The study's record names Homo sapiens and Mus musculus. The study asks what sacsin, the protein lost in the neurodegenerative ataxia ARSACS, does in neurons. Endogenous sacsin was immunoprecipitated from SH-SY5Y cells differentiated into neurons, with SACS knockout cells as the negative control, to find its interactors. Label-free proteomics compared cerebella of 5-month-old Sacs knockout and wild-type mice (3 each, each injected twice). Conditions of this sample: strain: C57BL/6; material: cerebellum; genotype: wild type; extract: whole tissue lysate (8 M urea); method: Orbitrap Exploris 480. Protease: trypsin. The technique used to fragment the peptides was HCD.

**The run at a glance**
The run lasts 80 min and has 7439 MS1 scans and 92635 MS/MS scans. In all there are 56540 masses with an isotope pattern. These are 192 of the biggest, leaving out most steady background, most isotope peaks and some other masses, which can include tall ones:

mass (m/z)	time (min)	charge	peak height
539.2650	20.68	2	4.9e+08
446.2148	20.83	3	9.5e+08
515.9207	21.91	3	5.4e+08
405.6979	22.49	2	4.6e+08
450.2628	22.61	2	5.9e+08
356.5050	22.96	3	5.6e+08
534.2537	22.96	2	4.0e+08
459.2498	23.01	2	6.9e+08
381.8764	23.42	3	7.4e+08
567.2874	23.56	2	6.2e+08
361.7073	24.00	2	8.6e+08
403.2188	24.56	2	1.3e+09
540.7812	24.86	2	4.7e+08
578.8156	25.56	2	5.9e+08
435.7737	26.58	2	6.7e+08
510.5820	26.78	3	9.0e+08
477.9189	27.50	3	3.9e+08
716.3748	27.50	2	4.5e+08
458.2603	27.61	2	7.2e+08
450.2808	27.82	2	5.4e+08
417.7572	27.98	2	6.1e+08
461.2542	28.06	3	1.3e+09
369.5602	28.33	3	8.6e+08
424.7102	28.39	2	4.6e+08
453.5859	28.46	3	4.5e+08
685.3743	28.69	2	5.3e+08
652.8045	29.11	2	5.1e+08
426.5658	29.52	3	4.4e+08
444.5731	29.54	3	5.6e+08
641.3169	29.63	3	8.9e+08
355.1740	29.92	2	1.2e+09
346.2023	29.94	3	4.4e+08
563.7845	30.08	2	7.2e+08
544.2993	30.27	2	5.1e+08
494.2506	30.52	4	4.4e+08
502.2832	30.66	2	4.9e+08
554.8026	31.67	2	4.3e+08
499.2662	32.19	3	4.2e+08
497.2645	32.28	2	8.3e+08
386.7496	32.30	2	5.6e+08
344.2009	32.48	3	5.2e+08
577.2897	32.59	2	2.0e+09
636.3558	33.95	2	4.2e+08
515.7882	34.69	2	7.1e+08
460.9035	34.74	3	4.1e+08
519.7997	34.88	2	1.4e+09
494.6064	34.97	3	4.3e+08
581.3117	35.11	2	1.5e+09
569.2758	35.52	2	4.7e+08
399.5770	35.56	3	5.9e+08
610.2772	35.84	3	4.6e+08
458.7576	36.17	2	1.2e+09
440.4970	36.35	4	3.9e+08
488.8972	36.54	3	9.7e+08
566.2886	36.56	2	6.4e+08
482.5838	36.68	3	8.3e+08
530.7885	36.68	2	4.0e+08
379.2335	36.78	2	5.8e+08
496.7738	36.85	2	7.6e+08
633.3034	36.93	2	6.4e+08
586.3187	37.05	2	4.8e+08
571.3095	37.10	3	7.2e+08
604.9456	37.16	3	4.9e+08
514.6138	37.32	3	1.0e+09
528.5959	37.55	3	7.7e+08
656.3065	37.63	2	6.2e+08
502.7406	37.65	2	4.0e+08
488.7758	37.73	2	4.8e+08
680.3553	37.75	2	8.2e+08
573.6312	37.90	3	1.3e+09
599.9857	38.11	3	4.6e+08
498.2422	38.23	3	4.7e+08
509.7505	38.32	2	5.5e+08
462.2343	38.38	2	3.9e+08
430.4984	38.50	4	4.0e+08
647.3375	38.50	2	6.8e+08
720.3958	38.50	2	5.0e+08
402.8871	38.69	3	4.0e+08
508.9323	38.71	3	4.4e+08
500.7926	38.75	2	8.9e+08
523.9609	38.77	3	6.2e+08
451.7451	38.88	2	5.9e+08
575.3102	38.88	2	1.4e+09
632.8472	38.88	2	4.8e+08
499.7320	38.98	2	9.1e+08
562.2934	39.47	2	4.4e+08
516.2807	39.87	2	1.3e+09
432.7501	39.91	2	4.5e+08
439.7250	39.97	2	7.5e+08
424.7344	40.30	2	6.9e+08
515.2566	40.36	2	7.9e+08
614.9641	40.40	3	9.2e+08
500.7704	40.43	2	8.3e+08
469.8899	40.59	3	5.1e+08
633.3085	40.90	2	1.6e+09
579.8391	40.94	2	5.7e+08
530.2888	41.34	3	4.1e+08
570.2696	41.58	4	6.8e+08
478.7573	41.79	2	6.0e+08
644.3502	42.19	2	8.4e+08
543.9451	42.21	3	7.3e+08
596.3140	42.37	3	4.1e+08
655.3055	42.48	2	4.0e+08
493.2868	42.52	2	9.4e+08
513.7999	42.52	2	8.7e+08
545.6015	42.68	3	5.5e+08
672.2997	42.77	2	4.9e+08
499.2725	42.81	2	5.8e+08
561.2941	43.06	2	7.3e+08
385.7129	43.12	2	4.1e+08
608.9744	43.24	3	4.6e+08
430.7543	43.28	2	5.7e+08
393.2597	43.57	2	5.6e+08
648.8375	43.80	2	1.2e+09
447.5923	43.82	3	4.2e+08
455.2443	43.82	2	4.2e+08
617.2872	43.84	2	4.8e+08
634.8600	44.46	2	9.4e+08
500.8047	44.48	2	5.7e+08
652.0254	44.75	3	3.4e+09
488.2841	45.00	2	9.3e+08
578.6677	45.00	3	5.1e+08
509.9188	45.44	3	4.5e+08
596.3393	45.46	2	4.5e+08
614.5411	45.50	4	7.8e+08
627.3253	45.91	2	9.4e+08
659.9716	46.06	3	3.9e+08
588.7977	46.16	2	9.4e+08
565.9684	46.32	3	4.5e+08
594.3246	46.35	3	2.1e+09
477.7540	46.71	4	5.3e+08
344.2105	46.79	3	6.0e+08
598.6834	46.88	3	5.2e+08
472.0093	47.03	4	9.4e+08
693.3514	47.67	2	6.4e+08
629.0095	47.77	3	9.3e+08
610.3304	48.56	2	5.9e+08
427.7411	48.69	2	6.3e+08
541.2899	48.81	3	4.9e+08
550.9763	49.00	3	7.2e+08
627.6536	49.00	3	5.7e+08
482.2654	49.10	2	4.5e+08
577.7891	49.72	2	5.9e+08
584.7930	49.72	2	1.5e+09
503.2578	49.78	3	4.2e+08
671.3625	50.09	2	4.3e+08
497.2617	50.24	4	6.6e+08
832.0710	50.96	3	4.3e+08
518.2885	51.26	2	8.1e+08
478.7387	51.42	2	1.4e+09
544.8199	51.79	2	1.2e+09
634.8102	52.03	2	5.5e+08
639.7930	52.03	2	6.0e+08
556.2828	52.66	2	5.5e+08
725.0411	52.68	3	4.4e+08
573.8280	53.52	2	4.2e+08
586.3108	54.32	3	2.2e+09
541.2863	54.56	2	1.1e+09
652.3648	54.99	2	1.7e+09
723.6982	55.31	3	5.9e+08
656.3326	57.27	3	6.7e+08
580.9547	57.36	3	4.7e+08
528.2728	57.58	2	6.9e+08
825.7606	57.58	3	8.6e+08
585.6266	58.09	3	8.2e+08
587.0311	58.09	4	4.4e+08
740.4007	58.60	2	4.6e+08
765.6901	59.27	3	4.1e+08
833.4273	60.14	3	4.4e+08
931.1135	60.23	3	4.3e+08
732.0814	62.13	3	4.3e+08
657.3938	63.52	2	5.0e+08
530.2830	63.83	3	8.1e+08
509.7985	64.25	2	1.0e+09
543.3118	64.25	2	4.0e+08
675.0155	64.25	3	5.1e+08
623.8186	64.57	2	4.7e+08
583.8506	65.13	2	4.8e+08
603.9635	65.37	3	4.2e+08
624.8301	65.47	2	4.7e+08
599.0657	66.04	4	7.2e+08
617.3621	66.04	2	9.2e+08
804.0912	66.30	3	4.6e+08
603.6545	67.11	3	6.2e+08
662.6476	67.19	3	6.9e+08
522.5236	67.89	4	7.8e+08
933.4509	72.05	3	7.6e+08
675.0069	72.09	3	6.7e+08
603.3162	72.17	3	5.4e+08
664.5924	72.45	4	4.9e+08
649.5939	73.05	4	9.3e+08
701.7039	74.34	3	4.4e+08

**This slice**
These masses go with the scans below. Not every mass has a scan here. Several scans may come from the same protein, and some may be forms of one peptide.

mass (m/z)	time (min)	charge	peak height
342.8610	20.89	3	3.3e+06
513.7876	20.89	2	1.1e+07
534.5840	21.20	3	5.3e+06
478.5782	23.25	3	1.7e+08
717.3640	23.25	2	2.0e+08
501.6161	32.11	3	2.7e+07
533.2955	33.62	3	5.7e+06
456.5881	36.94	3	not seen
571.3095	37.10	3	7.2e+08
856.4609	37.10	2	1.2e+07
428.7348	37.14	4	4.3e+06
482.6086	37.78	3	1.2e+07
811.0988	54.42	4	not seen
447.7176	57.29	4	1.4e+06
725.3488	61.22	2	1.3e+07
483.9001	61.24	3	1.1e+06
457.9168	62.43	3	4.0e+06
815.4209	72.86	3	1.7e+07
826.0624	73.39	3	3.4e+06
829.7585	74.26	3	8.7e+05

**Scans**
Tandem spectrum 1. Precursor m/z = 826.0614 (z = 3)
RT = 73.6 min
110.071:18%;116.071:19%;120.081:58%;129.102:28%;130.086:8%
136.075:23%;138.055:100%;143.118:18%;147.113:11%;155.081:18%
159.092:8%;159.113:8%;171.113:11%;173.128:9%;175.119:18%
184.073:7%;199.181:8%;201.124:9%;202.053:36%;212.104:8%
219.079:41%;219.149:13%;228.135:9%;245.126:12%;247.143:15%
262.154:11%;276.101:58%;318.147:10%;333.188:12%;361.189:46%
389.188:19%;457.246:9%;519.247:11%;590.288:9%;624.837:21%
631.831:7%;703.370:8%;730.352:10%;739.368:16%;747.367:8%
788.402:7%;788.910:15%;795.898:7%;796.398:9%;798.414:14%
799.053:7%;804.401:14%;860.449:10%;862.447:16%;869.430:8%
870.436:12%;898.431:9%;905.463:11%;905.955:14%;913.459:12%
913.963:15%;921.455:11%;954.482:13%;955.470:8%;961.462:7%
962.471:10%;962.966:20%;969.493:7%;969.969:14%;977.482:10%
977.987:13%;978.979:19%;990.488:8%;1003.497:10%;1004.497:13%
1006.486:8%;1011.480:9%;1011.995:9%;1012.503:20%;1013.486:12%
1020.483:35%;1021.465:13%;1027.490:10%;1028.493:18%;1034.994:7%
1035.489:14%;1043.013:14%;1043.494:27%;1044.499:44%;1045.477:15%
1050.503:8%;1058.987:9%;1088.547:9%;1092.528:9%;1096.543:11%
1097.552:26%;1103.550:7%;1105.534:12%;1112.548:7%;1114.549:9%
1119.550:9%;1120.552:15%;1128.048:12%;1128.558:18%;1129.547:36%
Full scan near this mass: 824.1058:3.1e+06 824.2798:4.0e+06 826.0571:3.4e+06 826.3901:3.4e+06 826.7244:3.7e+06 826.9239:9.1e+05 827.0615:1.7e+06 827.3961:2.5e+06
Marked peaks:
y(1) +R 175.119
y(2) +S 262.154
y(3) +A 333.188
y(5) +GE 519.247
y(6) +A 590.288
y(7) +I 703.370
y(11)^2 624.837
y(13)^2 +ND 739.368
y(14)^2 +V 788.910
y(15)^2 +F 862.447
y(16)^2 +S 905.955
y(17)^2 +N 962.966
y(18)^2 +M[Dioxidation] 1044.499
y(20)^2 +GI 1129.547
b(2) +AM[Oxidation] 219.079
b(3) +G 276.101
b(4) +I 389.188
y(2)-NH3 245.126
y(17)-NH3^2 954.482
y(18)-H2O^2 1035.489
y(19)-NH3^2 1092.528
y(20)-H2O^2 1120.552
b(2)-CH4SO 155.081
b(3)-CH4SO 212.104
a(4) 361.189
internal M[Oxidation]GI 318.147
immonium F 120.081
Suggested sequence: AM[Oxidation]GIM[Dioxidation]NSFVNDIFERIAGEASR - 0.85
Protein: Histone H2B type 1-C/E/G (H2bc4, Q6ZWY9) (or a close relative)

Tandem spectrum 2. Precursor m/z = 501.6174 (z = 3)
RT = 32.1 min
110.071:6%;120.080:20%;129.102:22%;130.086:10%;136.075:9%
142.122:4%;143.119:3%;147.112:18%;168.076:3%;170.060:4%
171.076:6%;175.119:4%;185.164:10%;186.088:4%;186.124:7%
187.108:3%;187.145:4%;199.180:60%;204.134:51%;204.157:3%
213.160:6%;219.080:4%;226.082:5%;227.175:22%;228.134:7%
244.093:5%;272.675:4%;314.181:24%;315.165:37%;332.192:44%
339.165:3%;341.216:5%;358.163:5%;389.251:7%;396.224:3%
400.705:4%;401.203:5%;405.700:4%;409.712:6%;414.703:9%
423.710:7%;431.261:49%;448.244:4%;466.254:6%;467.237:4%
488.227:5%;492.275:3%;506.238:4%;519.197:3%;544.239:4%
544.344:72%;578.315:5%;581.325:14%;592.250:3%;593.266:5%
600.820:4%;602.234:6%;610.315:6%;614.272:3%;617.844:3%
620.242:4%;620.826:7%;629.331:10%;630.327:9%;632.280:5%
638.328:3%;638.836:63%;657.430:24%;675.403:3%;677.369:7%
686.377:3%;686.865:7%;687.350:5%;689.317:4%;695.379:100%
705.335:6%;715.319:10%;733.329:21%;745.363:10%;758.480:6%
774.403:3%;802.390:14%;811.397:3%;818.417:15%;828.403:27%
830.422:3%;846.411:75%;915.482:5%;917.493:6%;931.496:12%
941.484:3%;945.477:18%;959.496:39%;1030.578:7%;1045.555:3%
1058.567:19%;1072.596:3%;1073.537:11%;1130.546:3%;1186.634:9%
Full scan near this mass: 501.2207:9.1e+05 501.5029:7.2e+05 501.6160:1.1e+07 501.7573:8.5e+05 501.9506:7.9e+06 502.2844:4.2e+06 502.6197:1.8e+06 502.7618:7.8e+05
Marked peaks:
y(1) +K 147.112
y(2) +G 204.134
y(3) +Q 332.192
y(4) +V 431.261
y(5) +L 544.344
y(5)^2 272.675
y(6) +I 657.430
y(7) +T 758.480
y(10)^2 +RC[Carbamidomethyl]S 581.325
y(11)^2 +D 638.836
y(12)^2 +L 695.379
b(2) +IL 227.175
b(6) 745.363
b(7) +T 846.411
b(7)^2 423.710
b(8) +I 959.496
y(1)-H2O 129.102
y(1)-NH3 130.086
y(2)-H2O 186.124
y(2)-NH3 187.108
y(3)-H2O 314.181
y(3)-NH3 315.165
y(11)-NH3^2 630.327
y(12)-H2O^2 686.377
y(12)-NH3^2 686.865
b(7)-H2O 828.403
b(7)-H2O^2 414.703
b(8)-H2O 941.484
a(2) 199.180
a(7) 818.417
a(8) 931.496
internal LV-CO 185.164
internal QG 186.088
internal LV 213.160
internal VQ 228.134
internal LVQ 341.216
internal DRC[Carbamidomethyl]S 519.197
Suggested sequence: ILDRC[Carbamidomethyl]STILVQGK - 0.99
Protein: Sodium/potassium-transporting ATPase subunit alpha-2 (Atp1a2, Q6PIE5)

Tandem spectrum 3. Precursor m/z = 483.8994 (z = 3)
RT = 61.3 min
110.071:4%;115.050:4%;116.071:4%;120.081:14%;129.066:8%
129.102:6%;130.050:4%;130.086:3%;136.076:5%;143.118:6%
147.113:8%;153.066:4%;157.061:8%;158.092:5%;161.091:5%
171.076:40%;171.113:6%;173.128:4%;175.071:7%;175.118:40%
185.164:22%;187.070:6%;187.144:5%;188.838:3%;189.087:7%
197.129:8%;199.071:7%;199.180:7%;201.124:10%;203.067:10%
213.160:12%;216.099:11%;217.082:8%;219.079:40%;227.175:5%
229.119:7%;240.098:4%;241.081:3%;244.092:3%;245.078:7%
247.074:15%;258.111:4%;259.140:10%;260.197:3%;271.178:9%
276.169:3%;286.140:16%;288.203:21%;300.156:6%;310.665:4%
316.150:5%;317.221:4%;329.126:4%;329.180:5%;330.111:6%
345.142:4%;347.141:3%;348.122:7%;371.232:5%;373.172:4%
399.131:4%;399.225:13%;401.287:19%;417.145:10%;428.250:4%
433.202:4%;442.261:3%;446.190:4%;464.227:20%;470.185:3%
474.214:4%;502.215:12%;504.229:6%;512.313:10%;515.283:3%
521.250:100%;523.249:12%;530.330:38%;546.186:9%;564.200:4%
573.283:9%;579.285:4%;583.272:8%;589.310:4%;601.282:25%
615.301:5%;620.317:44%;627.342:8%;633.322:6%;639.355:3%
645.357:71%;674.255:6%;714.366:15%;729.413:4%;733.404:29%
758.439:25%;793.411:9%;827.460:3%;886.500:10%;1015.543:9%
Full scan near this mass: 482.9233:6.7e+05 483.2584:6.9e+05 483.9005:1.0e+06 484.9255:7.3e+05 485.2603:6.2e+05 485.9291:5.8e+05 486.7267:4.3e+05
Marked peaks:
y(1) +R 175.118
y(2) +L 288.203
y(3) +I 401.287
y(4) +E 530.330
y(5) +D 645.357
y(6) +L 758.439
y(7) +Q 886.500
y(8) +E 1015.543
b(2) +DM 247.074
b(3) +T 348.122
b(5) +SE 564.200
y(1)-NH3 158.092
y(2)-NH3 271.178
y(5)-H2O 627.342
b(3)-H2O 330.111
b(4)-H2O 417.145
b(5)-H2O 546.186
a(2) 219.079
internal SEQ 345.142
internal TSEQ 446.190
Suggested sequence: DMTSEQLDEILR - 0.99
Protein: Sodium/potassium-transporting ATPase subunit alpha-2 (Atp1a2, Q6PIE5)

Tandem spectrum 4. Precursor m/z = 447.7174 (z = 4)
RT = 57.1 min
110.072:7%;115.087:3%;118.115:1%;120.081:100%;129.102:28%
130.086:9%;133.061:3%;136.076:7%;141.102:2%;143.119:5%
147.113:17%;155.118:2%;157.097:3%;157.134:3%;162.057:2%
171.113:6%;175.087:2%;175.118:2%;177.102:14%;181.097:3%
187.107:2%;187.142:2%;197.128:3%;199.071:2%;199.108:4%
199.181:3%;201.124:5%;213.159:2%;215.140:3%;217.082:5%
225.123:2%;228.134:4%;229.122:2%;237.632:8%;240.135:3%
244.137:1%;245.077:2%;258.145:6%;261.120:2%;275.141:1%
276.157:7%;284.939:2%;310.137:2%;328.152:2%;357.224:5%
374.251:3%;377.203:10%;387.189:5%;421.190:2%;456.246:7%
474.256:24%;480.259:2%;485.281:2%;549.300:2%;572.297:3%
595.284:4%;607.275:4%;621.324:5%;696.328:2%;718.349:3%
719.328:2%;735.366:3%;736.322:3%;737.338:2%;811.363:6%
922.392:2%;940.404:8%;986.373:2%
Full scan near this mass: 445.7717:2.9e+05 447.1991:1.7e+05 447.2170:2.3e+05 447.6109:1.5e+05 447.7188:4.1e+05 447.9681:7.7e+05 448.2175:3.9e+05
Marked peaks:
y(1) +K 147.113
y(2) +E 276.157
y(3) +T 377.203
y(4) +P 474.256
y(4)^2 237.632
y(5) +F 621.324
y(6) +N 735.366
b(4) 480.259
b(5) +D 595.284
b(7) +TD 811.363
b(8) +E 940.404
y(1)-H2O 129.102
y(1)-NH3 130.086
y(2)-H2O 258.145
y(4)-H2O 456.246
y(12)-H2O^2 719.328
b(8)-H2O 922.392
a(2) 177.102
internal PT-CO 171.113
internal PT-H2O 181.097
internal DT-H2O 199.071
internal PT 199.108
internal DT 217.082
internal LN 228.134
internal DE 245.077
internal PTE 328.152
immonium F 120.081
Suggested sequence: GFKFDTDELNFPTEK - 0.99
Protein: Sodium/potassium-transporting ATPase subunit alpha-2 (Atp1a2, Q6PIE5)

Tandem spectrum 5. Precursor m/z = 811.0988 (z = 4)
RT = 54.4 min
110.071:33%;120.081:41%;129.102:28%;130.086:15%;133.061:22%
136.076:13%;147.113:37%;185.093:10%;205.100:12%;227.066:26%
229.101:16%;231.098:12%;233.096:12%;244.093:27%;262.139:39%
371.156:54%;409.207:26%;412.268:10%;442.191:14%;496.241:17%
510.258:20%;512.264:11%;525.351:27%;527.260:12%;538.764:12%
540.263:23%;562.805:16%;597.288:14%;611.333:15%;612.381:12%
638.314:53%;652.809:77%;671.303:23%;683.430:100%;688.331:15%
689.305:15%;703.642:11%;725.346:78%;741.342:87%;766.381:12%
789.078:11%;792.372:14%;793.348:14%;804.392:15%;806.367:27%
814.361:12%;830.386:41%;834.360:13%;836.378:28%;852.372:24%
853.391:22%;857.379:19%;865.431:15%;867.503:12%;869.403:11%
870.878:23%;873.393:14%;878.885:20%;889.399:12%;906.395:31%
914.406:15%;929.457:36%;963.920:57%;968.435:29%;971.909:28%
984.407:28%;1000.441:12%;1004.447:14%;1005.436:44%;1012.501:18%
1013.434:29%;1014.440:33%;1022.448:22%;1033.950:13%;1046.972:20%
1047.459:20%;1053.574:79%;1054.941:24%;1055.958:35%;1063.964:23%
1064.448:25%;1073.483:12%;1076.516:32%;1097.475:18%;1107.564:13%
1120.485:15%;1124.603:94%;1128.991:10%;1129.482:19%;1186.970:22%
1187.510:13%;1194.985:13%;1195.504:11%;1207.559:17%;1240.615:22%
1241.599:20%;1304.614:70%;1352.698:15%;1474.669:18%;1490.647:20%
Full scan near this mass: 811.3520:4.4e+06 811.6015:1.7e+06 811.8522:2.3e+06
Marked peaks:
y(1) +K 147.113
y(2) +D 262.139
y(3) +F 409.207
y(4) +T 510.258
y(6) +GA 638.314
y(7) +S 725.346
y(8) +Q 853.391
y(9) +D 968.435
y(10) +E 1097.475
b(2) +MT 233.096
b(5) +VAH 540.263
b(6) +M 671.303
b(7) +W 857.379
b(8) +F 1004.447
b(12) 1474.669
b(13)^2 +H[Oxidation] 814.361
b(14)^2 +E 878.885
b(15)^2 +A 914.406
b(16)^2 +D 971.909
b(17)^2 +T 1022.448
b(20)^2 +TED 1194.985
b(26)^2 1490.647
y(1)-H2O 129.102
y(1)-NH3 130.086
y(8)-NH3 836.378
b(17)-H2O^2 1013.434
b(18)-H2O^2 1063.964
b(18)-NH3^2 1064.448
b(19)-NH3^2 1128.991
a(2) 205.100
a(5) 512.264
immonium H 110.071
immonium F 120.081
Suggested sequence: MTVAHMWFDNQIH[Oxidation]EADTTEDQSGATFDK - 0.50; or MTVAHMWFDNQIHEADTTEDQSGTSFDK - 0.15
Different peptides fit this precursor.
Protein: Sodium/potassium-transporting ATPase subunit alpha-2 (Atp1a2, Q6PIE5), if the peptide is right

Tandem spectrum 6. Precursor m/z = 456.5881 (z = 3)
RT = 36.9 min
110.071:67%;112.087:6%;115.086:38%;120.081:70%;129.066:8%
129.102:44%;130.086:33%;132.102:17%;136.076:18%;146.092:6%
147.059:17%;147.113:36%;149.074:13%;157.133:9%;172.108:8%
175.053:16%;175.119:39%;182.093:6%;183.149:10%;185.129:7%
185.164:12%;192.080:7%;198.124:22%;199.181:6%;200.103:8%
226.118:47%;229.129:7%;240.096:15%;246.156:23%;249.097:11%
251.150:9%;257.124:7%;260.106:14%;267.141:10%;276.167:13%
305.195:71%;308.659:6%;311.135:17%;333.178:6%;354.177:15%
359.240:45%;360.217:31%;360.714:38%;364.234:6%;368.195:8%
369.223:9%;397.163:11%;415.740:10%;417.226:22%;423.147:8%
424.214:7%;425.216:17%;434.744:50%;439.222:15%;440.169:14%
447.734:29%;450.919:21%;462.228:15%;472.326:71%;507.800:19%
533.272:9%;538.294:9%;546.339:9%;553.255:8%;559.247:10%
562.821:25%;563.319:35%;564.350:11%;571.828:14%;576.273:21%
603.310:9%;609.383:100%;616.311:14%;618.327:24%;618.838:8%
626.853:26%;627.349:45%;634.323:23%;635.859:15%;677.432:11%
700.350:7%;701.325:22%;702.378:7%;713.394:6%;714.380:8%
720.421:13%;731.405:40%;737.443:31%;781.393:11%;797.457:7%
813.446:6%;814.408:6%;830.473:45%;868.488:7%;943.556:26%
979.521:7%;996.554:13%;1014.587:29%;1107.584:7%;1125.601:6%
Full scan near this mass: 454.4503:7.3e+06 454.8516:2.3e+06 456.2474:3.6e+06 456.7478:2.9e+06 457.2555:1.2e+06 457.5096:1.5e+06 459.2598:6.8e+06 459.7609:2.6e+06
Marked peaks:
y(1) +K 147.113
y(3) +GE 333.178
y(6) +IRE 731.405
y(7) +V 830.473
y(7)^2 415.740
y(8) +L 943.556
y(9) +A 1014.587
y(9)^2 507.800
y(10)^2 +Q 571.828
y(11)^2 +Q 635.859
b(2) +PQ 226.118
b(3) +Q 354.177
b(4) +A 425.216
b(5) +L 538.294
y(1)-H2O 129.102
y(1)-NH3 130.086
y(6)-H2O 713.394
y(6)-NH3 714.380
y(7)-NH3 813.446
y(10)-H2O^2 562.821
y(10)-NH3^2 563.319
y(11)-H2O^2 626.853
y(11)-NH3^2 627.349
a(2) 198.124
precursor-NH3^3 450.919
immonium R-NH3 112.087
Suggested sequence: PQQALVIREGEK - 0.90
Protein: Sodium/potassium-transporting ATPase subunit alpha-2 (Atp1a2, Q6PIE5) (or a close relative)

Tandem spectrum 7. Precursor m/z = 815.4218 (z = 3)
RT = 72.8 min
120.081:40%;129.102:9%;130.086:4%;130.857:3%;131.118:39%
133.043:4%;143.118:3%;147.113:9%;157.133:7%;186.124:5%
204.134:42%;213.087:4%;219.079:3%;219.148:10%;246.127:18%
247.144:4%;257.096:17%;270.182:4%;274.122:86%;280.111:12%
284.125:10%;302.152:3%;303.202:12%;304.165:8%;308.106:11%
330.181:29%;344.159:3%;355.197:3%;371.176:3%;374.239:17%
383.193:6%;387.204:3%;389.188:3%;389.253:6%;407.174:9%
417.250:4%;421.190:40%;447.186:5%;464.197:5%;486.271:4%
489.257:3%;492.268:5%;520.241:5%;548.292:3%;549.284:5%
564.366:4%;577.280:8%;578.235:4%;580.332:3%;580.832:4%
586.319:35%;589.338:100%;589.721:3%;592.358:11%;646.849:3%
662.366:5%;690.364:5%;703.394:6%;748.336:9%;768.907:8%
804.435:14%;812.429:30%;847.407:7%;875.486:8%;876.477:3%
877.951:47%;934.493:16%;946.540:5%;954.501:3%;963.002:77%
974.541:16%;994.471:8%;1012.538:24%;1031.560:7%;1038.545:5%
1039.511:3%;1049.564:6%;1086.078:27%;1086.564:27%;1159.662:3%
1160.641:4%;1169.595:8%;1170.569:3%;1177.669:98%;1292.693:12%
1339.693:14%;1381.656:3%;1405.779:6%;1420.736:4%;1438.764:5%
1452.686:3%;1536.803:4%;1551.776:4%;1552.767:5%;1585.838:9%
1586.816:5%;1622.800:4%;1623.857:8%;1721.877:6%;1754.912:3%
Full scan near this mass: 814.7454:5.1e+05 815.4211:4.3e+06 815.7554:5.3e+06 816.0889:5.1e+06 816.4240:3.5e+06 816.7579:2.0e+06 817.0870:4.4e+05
Marked peaks:
y(1) +K 147.113
y(2) +G 204.134
y(3) +V 303.202
y(4) +A 374.239
y(6) +PD 586.319
y(12) 1177.669
y(12)^2 589.338
y(13) +D 1292.693
y(13)^2 646.849
y(14) +I 1405.779
y(14)^2 703.394
y(15)^2 +M 768.907
y(16) +S 1623.857
y(16)^2 812.429
y(17)^2 +M 877.951
y(18)^2 +L 934.493
y(19)^2 +G 963.002
y(20)^2 +V 1012.538
y(21)^2 +F 1086.078
b(2) +LC[Carbamidomethyl] 274.122
b(3) +F 421.190
b(5) +VG 577.280
b(6) +L 690.364
y(1)-H2O 129.102
y(1)-NH3 130.086
y(2)-H2O 186.124
y(12)-H2O 1159.662
y(12)-NH3 1160.641
y(12)-H2O^2 580.332
a(2) 246.127
a(5) 549.284
a(6) 662.366
internal DP 213.087
internal MS 219.079
internal FV-CO 219.148
internal FV 247.144
internal VGL 270.182
internal C[Carbamidomethyl]F-CO 280.111
internal PDA 284.125
internal GLM 302.152
internal FVG 304.165
internal C[Carbamidomethyl]F 308.106
internal AVPD 383.193
internal GLMS 389.188
internal C[Carbamidomethyl]FV 407.174
internal FVGL 417.250
internal C[Carbamidomethyl]FVG 464.197
internal PPRAAV 592.358
immonium F 120.081
immonium C(cam) 133.043
y(12)-H2O^2 13C 580.832
Suggested sequence: LC[Carbamidomethyl]FVGLMSMIDPPRAAVPDAVGK - 0.99
Protein: Sodium/potassium-transporting ATPase subunit alpha-2 (Atp1a2, Q6PIE5) (or a close relative)

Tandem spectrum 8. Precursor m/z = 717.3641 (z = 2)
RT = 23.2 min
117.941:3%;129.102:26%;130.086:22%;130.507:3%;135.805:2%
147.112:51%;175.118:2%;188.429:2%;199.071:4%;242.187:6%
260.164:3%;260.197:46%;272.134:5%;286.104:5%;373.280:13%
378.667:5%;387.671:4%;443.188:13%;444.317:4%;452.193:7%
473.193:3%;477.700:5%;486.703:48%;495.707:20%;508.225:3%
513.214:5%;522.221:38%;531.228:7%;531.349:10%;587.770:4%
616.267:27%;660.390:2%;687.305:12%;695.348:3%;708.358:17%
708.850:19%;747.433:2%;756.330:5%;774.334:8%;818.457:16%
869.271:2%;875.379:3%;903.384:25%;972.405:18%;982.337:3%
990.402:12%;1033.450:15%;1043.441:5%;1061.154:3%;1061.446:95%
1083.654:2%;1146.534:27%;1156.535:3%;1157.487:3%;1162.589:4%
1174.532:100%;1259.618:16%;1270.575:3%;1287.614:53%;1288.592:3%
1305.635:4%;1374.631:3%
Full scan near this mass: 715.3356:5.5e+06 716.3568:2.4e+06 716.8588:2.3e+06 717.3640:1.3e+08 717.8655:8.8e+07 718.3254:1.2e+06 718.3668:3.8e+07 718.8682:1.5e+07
Marked peaks:
y(1) +K 147.112
y(2) +L 260.197
y(3) +L 373.280
y(4) +A 444.317
y(5) +S 531.349
y(6) +E 660.390
y(7) +S 747.433
y(8) +A 818.457
y(12) 1162.589
b(2) +RD 272.134
b(6) 616.267
b(7) +A 687.305
b(8) +S 774.334
b(8)^2 387.671
b(9) +E 903.384
b(9)^2 452.193
b(10) +S 990.402
b(10)^2 495.707
b(11) +A 1061.446
b(11)^2 531.228
b(12) +L 1174.532
b(12)^2 587.770
b(13) +L 1287.614
y(1)-H2O 129.102
y(1)-NH3 130.086
y(2)-H2O 242.187
y(13)-H2O 1259.618
b(8)-H2O 756.330
b(8)-H2O^2 378.667
b(9)-H2O^2 443.188
b(10)-H2O 972.405
b(10)-H2O^2 486.703
b(11)-H2O 1043.441
b(11)-H2O^2 522.221
b(13)-NH3 1270.575
a(9) 875.379
a(11) 1033.450
a(12) 1146.534
precursor-H2O^2 708.358
precursor-NH3^2 708.850
Suggested sequence: RDTAGDASESALLK - 0.99
Protein: Sodium/potassium-transporting ATPase subunit alpha-2 (Atp1a2, Q6PIE5)

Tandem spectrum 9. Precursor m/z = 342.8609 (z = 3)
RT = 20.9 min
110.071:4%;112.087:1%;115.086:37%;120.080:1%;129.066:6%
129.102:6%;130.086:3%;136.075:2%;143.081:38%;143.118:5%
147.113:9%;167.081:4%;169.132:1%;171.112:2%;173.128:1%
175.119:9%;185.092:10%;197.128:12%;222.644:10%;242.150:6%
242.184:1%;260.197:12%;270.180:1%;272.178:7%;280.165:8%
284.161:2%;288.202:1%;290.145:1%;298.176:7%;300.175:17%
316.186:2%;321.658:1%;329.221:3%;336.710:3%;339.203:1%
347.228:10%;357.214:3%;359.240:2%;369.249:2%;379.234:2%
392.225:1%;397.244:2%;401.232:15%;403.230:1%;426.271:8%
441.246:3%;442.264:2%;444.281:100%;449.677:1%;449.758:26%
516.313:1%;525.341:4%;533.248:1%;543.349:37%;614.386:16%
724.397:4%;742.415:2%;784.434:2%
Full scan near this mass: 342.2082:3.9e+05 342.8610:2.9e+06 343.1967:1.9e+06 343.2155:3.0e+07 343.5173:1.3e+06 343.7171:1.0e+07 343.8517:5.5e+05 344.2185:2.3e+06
Marked peaks:
y(1) +R 175.119
y(2) +D 290.145
y(3) +L 403.230
y(4) +I 516.313
y(5)^2 +R 336.710
y(6)^2 +E 401.232
y(7)^2 +P 449.758
y(7)^3 300.175
b(2) +GA 129.066
y(6)-NH3 784.434
y(6)-H2O^2 392.225
y(7)-NH3^2 441.246
immonium R-NH3 112.087
Suggested sequence: GAPERILDR - 0.90
Protein: Sodium/potassium-transporting ATPase subunit alpha-2 (Atp1a2, Q6PIE5) (or a close relative)
Further peaks fit a co-eluting peptide: AAVPSIK (2+, m/z 343.22): b(2) 143.081, y(1) 147.113, b(3) 242.150, y(2) 260.197, b(4) 339.203, y(3) 347.228, y(4) 444.281, y(5) 543.349, y(6) 614.386

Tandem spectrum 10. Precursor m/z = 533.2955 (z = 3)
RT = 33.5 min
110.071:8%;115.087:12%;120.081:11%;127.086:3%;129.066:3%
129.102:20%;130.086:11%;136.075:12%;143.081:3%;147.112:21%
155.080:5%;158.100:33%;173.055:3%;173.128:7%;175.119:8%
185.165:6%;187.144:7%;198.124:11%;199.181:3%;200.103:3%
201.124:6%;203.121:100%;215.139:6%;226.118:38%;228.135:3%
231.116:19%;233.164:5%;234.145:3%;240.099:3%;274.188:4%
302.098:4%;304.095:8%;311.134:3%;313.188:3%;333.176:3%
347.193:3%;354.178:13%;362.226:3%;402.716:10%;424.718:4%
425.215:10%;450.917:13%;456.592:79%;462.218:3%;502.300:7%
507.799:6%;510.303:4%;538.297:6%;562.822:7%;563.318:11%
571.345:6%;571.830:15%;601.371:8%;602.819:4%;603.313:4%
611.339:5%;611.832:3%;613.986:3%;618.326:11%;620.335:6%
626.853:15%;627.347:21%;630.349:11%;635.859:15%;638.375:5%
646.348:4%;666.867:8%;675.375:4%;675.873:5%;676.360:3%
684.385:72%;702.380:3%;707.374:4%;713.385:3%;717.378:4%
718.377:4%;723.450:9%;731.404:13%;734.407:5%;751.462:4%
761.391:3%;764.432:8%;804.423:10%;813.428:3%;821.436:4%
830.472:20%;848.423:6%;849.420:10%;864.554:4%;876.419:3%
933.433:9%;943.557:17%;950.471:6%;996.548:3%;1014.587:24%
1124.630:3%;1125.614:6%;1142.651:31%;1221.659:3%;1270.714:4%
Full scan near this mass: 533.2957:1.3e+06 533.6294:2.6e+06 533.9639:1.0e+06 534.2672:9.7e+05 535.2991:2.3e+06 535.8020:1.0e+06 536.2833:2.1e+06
Compared with scan 6, the neutral mass is about 230.12 Da heavier. The peaks in common include that scan's y(3), y(6), y(7), y(8), y(9), y(9)^2, y(10)^2 and y(11)^2.
Marked peaks:
y(1) +K 147.112
y(3) +GE 333.176
y(4) +E 462.218
y(5) +R 618.326
y(6) +I 731.404
y(7) +V 830.472
y(8) +L 943.557
y(9) +A 1014.587
y(9)^2 507.799
y(10) +Q 1142.651
y(10)^2 571.830
y(11) +Q 1270.714
y(11)^2 635.859
y(12)^2 +P 684.385
y(12)^3 456.592
b(2) +MV 231.116
y(1)-H2O 129.102
y(1)-NH3 130.086
y(10)-H2O 1124.630
y(10)-H2O^2 562.822
y(10)-NH3^2 563.318
y(11)-H2O^2 626.853
y(11)-NH3^2 627.347
y(12)-H2O^2 675.375
y(12)-NH3^2 675.873
b(13)-H2O^2 717.378
a(2) 203.121
internal PQ-CO 198.124
internal QA 200.103
internal PQ 226.118
internal QAL 313.188
internal PQQ 354.178
internal PQQA 425.215
internal PQQAL 538.297
Suggested sequence: MVPQQALVIREGEK - 0.99
Protein: Sodium/potassium-transporting ATPase subunit alpha-2 (Atp1a2, Q6PIE5) (or a close relative)

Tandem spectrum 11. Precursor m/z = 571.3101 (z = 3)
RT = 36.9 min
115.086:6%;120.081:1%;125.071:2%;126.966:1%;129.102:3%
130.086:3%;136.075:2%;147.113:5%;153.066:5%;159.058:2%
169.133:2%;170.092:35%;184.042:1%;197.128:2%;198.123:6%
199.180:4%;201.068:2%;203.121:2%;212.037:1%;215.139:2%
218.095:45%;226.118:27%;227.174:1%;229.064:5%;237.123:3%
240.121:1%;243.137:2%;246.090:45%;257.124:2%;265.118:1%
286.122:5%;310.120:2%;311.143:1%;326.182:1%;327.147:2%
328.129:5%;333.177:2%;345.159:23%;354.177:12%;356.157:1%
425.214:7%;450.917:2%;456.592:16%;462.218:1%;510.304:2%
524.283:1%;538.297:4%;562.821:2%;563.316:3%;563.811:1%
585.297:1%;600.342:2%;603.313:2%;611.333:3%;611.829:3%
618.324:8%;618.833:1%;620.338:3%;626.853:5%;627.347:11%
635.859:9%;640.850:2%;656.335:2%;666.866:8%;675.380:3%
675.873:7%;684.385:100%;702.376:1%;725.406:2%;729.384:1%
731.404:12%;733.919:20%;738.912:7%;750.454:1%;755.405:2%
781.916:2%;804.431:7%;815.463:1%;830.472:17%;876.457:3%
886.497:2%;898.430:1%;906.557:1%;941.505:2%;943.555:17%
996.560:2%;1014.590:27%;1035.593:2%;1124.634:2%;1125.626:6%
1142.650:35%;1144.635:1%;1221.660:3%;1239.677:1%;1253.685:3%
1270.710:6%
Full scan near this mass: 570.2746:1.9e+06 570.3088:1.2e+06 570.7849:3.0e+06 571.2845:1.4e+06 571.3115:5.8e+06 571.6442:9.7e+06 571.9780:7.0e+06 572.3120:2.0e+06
Against scan 10, the neutral mass is about 114.04 Da heavier. The peaks in common include scan 10's y(7), y(8), y(9), y(10), y(11), y(11)^2, y(12)^2 and y(12)^3. Moved by the same mass: that scan's b(2) to 345.159 (b(3) here).
Marked peaks:
y(1) +K 147.113
y(3) +GE 333.177
y(4) +E 462.218
y(5) +R 618.324
y(6) +I 731.404
y(7) +V 830.472
y(8) +L 943.555
y(9) +A 1014.590
y(10) +Q 1142.650
y(11) +Q 1270.710
y(11)^2 635.859
y(12)^2 +P 684.385
y(12)^3 456.592
y(13)^2 +V 733.919
b(2) +NM 246.090
b(3) +V 345.159
y(1)-H2O 129.102
y(1)-NH3 130.086
y(10)-H2O 1124.634
y(10)-NH3 1125.626
y(10)-H2O^2 562.821
y(10)-NH3^2 563.316
y(11)-NH3 1253.685
y(11)-H2O^2 626.853
y(11)-NH3^2 627.347
y(12)-H2O^2 675.380
y(12)-NH3^2 675.873
y(13)-NH3^2 725.406
b(2)-NH3 229.064
b(3)-H2O 327.147
b(3)-NH3 328.129
a(2) 218.095
internal VP-CO 169.133
internal VP 197.128
internal PQ-CO 198.123
internal PQ 226.118
internal QQ 257.124
internal PQQ 354.177
internal PQQA 425.214
internal PQQAL 538.297
Suggested sequence: NMVPQQALVIREGEK - 0.99
Protein: Sodium/potassium-transporting ATPase subunit alpha-2 (Atp1a2, Q6PIE5) (or a close relative)

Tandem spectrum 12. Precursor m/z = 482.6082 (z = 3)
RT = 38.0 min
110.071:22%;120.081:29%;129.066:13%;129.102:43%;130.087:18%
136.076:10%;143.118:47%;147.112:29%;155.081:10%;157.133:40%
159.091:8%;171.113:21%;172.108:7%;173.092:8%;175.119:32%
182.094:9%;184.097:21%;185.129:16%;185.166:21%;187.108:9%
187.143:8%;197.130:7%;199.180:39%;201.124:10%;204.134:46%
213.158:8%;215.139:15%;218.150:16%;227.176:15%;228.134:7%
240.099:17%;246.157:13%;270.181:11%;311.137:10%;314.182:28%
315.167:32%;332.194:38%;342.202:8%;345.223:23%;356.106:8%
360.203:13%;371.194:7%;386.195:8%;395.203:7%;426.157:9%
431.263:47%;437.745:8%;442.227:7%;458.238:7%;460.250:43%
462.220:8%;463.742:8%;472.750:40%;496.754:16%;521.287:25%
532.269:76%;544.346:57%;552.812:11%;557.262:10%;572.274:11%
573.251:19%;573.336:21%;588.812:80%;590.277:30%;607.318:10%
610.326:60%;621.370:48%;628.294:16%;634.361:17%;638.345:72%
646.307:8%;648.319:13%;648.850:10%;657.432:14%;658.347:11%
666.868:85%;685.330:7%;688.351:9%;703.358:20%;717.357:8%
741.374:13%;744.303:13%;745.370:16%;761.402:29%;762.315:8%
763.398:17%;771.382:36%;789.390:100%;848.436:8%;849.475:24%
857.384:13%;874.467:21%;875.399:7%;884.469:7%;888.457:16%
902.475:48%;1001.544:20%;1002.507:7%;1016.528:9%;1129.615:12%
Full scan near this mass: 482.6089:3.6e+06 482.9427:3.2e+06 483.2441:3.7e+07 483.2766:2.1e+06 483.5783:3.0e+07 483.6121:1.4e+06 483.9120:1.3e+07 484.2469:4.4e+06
Against scan 2, the neutral mass is about 57.03 Da lighter. Recurring here: that scan's b(2), y(1), y(2), y(3), y(4), y(5) and y(6). Moved by the same mass, divided by the ion's charge: scan 2's b(6) to 688.351, b(7) to 789.390, b(7)^2 to 395.203, b(8) to 902.475, y(10)^2 to 552.812.
Marked peaks:
y(1) +K 147.112
y(2) +G 204.134
y(3) +Q 332.194
y(4) +V 431.263
y(5) +L 544.346
y(6) +I 657.432
y(10)^2 552.812
y(11)^2 +D 610.326
y(12)^2 +L 666.868
b(2) +IL 227.176
b(3) +D 342.202
b(6) +RCS 688.351
b(7) +T 789.390
b(7)^2 395.203
b(8) +I 902.475
y(1)-H2O 129.102
y(1)-NH3 130.087
y(2)-NH3 187.108
y(3)-H2O 314.182
y(3)-NH3 315.167
y(12)-NH3^2 658.347
b(7)-H2O 771.382
b(7)-H2O^2 386.195
b(8)-H2O 884.469
a(2) 199.180
a(7) 761.402
Suggested sequence: ILDRCSTILVQGK - 0.99
Protein: Sodium/potassium-transporting ATPase subunit alpha-2 (Atp1a2, Q6PIE5)

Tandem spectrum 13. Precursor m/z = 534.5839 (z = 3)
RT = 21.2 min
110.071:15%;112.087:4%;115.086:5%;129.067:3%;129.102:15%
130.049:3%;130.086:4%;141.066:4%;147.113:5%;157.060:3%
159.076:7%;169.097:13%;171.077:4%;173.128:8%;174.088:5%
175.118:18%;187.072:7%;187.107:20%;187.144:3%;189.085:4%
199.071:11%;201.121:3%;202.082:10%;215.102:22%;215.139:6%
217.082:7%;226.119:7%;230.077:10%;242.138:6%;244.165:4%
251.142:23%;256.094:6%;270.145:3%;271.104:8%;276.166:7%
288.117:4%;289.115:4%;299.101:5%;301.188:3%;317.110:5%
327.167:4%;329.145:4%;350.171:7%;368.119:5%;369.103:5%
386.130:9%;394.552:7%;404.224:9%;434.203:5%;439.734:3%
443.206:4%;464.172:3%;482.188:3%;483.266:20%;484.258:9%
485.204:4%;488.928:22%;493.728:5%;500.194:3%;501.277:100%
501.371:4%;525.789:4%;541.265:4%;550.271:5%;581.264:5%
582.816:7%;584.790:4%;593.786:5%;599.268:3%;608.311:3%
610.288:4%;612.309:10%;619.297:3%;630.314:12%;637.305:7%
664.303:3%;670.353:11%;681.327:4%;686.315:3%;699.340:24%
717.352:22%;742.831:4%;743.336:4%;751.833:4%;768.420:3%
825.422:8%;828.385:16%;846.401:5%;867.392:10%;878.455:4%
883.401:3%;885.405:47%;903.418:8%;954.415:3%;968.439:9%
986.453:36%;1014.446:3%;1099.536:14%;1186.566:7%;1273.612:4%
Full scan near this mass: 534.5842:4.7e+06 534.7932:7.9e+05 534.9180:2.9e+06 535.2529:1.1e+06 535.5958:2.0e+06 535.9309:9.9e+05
Marked peaks: none
Suggested sequence: none found

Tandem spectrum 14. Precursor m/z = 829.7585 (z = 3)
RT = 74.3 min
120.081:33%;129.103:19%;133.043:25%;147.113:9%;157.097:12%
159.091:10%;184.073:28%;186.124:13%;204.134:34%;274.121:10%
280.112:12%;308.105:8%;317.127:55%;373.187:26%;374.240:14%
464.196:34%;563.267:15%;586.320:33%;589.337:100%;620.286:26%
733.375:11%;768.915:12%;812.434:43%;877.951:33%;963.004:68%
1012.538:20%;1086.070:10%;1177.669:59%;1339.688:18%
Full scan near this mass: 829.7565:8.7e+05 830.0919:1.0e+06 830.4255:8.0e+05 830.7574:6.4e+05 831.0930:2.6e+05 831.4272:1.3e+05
Compared with scan 7, this peptide measures about 43.01 Da heavier. Shared peaks include that scan's y(12), y(12)^2, y(15)^2, y(16)^2, y(17)^2, y(19)^2, y(20)^2 and y(21)^2. Moved by the same mass: that scan's b(2) to 317.127, b(3) to 464.196, b(5) to 620.286, b(6) to 733.375.
Marked peaks:
y(1) +K 147.113
y(2) +G 204.134
y(4) +AV 374.240
y(6) +PD 586.320
y(12) 1177.669
y(12)^2 589.337
y(15)^2 +MID 768.915
y(16)^2 +S 812.434
y(17)^2 +M 877.951
y(19)^2 +GL 963.004
y(20)^2 +V 1012.538
y(21)^2 +F 1086.070
b(1) +[Carbamyl]-L 157.097
b(2) +C[Carbamidomethyl] 317.127
b(3) +F 464.196
b(4) +V 563.267
b(5) +G 620.286
b(6) +L 733.375
y(2)-H2O 186.124
a(1) 129.103
internal C[Carbamidomethyl]F-CO 280.112
internal C[Carbamidomethyl]F 308.105
immonium F 120.081
immonium C(cam) 133.043
Suggested sequence: [Carbamyl]-LC[Carbamidomethyl]FVGLMSMIDPPRAAVPDAVGK - 0.90
Protein: Sodium/potassium-transporting ATPase subunit alpha-2 (Atp1a2, Q6PIE5) (or a close relative)

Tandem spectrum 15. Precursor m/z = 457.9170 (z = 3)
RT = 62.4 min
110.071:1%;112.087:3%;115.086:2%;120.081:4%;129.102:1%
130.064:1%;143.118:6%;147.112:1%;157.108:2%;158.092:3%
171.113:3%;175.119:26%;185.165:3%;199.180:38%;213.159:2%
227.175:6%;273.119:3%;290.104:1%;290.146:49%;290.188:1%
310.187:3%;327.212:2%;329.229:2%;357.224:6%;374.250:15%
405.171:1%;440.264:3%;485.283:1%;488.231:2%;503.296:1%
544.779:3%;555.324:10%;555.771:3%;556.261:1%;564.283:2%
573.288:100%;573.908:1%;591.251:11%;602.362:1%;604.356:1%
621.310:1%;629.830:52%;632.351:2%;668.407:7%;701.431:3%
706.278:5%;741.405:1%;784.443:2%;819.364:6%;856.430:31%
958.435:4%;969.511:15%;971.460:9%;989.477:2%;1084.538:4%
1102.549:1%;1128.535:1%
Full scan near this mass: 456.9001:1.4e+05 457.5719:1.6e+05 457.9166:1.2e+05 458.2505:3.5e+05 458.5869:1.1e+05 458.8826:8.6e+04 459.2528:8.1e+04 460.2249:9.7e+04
Marked peaks:
y(1) +R 175.119
y(2) +D 290.146
y(3) +D 405.171
y(4) +W 591.251
y(5) +D 706.278
y(6) +L 819.364
y(7)^2 +R 488.231
y(8)^2 +I 544.779
y(9)^2 +G 573.288
y(10)^2 +L 629.830
b(2) +LL 227.175
y(1)-H2O 157.108
y(1)-NH3 158.092
y(2)-NH3 273.119
y(7)-NH3 958.435
y(9)-NH3 1128.535
y(9)-H2O^2 564.283
y(10)-NH3^2 621.310
a(2) 199.180
internal LG-CO 143.118
internal LG 171.113
internal GIR 327.212
immonium R-NH3 112.087
Suggested sequence: LLGIRLDWDDR - 0.99
Protein: Sodium/potassium-transporting ATPase subunit alpha-2 (Atp1a2, Q6PIE5)

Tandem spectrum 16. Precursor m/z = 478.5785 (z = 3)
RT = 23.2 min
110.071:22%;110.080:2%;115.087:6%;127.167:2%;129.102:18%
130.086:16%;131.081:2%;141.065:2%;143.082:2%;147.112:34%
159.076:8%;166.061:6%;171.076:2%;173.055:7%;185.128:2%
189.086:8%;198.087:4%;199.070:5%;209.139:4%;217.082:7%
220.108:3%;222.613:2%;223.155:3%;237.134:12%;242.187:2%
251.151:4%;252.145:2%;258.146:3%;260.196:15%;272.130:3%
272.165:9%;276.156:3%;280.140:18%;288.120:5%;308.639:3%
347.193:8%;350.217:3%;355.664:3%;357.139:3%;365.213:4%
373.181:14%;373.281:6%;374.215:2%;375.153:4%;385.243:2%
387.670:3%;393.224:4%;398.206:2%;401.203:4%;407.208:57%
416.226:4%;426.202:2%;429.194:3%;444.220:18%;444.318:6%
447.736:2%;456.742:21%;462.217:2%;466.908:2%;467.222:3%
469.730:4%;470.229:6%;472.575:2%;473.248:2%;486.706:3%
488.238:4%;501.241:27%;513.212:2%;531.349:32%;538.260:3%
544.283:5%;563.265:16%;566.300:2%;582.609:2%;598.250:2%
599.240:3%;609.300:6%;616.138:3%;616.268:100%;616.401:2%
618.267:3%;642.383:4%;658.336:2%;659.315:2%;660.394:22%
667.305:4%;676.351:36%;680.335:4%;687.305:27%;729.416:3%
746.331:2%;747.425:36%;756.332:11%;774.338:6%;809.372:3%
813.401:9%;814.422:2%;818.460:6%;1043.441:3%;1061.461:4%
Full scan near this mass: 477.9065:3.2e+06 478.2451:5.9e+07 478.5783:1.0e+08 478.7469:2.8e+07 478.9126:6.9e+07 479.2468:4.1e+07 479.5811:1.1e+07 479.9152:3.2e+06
Same neutral mass as scan 8, in a different charge state and at about the same time. The peaks in common include scan 8's y(1), y(2), y(3), y(4), y(5), y(6), y(7) and y(8).
Marked peaks:
y(1) +K 147.112
y(2) +L 260.196
y(3) +L 373.281
y(4) +A 444.318
y(5) +S 531.349
y(6) +E 660.394
y(7) +S 747.425
y(7)^2 374.215
y(8) +A 818.460
b(3) +RDT 373.181
b(4) +A 444.220
b(4)^2 222.613
b(5) +G 501.241
b(6) +D 616.268
b(6)^2 308.639
b(7) +A 687.305
b(8) +S 774.338
b(8)^2 387.670
y(1)-H2O 129.102
y(1)-NH3 130.086
y(2)-H2O 242.187
y(6)-H2O 642.383
y(7)-H2O 729.416
y(7)-H2O^2 365.213
b(6)-NH3 599.240
b(8)-H2O 756.332
b(10)-H2O^2 486.706
b(11)-H2O 1043.441
a(4) 416.226
a(5) 473.248
a(7) 659.315
precursor-H2O^3 472.575
internal AS-CO 131.081
internal AS-H2O 141.065
internal AS 159.076
internal GD 173.055
internal AL 185.128
internal DT-CO 189.086
internal DT-H2O 199.070
internal DT 217.082
internal DTA 288.120
internal ASES 375.153
internal SALL 385.243
internal ESAL 401.203
Suggested sequence: RDTAGDASESALLK - 0.99
Protein: Sodium/potassium-transporting ATPase subunit alpha-2 (Atp1a2, Q6PIE5)

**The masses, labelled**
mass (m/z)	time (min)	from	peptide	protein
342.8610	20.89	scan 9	GAPERILDR	Atp1a2 (or a close relative)
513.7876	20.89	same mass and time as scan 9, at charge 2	GAPERILDR	Atp1a2 (or a close relative)
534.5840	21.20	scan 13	unknown	-
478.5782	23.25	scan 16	RDTAGDASESALLK	Atp1a2
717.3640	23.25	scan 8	RDTAGDASESALLK	Atp1a2
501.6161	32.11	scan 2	ILDRC[Carbamidomethyl]STILVQGK	Atp1a2
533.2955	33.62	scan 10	MVPQQALVIREGEK	Atp1a2 (or a close relative)
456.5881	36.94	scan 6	PQQALVIREGEK	Atp1a2 (or a close relative)
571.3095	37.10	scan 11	NMVPQQALVIREGEK	Atp1a2 (or a close relative)
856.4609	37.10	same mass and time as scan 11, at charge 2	NMVPQQALVIREGEK	Atp1a2 (or a close relative)
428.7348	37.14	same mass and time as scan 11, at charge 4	NMVPQQALVIREGEK	Atp1a2 (or a close relative)
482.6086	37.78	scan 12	ILDRCSTILVQGK	Atp1a2
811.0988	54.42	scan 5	MTVAHMWFDNQIH[Oxidation]EADTTEDQSGATFDK (uncertain)	Atp1a2, if the peptide is right
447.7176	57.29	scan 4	GFKFDTDELNFPTEK	Atp1a2
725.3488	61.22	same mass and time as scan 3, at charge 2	DMTSEQLDEILR	Atp1a2
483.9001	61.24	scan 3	DMTSEQLDEILR	Atp1a2
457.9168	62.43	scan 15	LLGIRLDWDDR	Atp1a2
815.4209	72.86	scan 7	LC[Carbamidomethyl]FVGLMSMIDPPRAAVPDAVGK	Atp1a2 (or a close relative)
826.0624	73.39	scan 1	AM[Oxidation]GIM[Dioxidation]NSFVNDIFERIAGEASR	H2bc4 (or a close relative)
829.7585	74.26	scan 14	[Carbamyl]-LC[Carbamidomethyl]FVGLMSMIDPPRAAVPDAVGK	Atp1a2 (or a close relative)

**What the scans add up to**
- Scans 2, 3, 4, 6, 7, 8, 9, 10, 11, 12, 14, 15 and 16: 10 peptides of Sodium/potassium-transporting ATPase subunit alpha-2 (Atp1a2, Q6PIE5). These scans cover residues 161-175, 443-456, 506-523, 565-602, 669-680 and 880-890 of its 1020 residues. 5 of the peptides could also come from a close relative. Scan 5 may belong here too.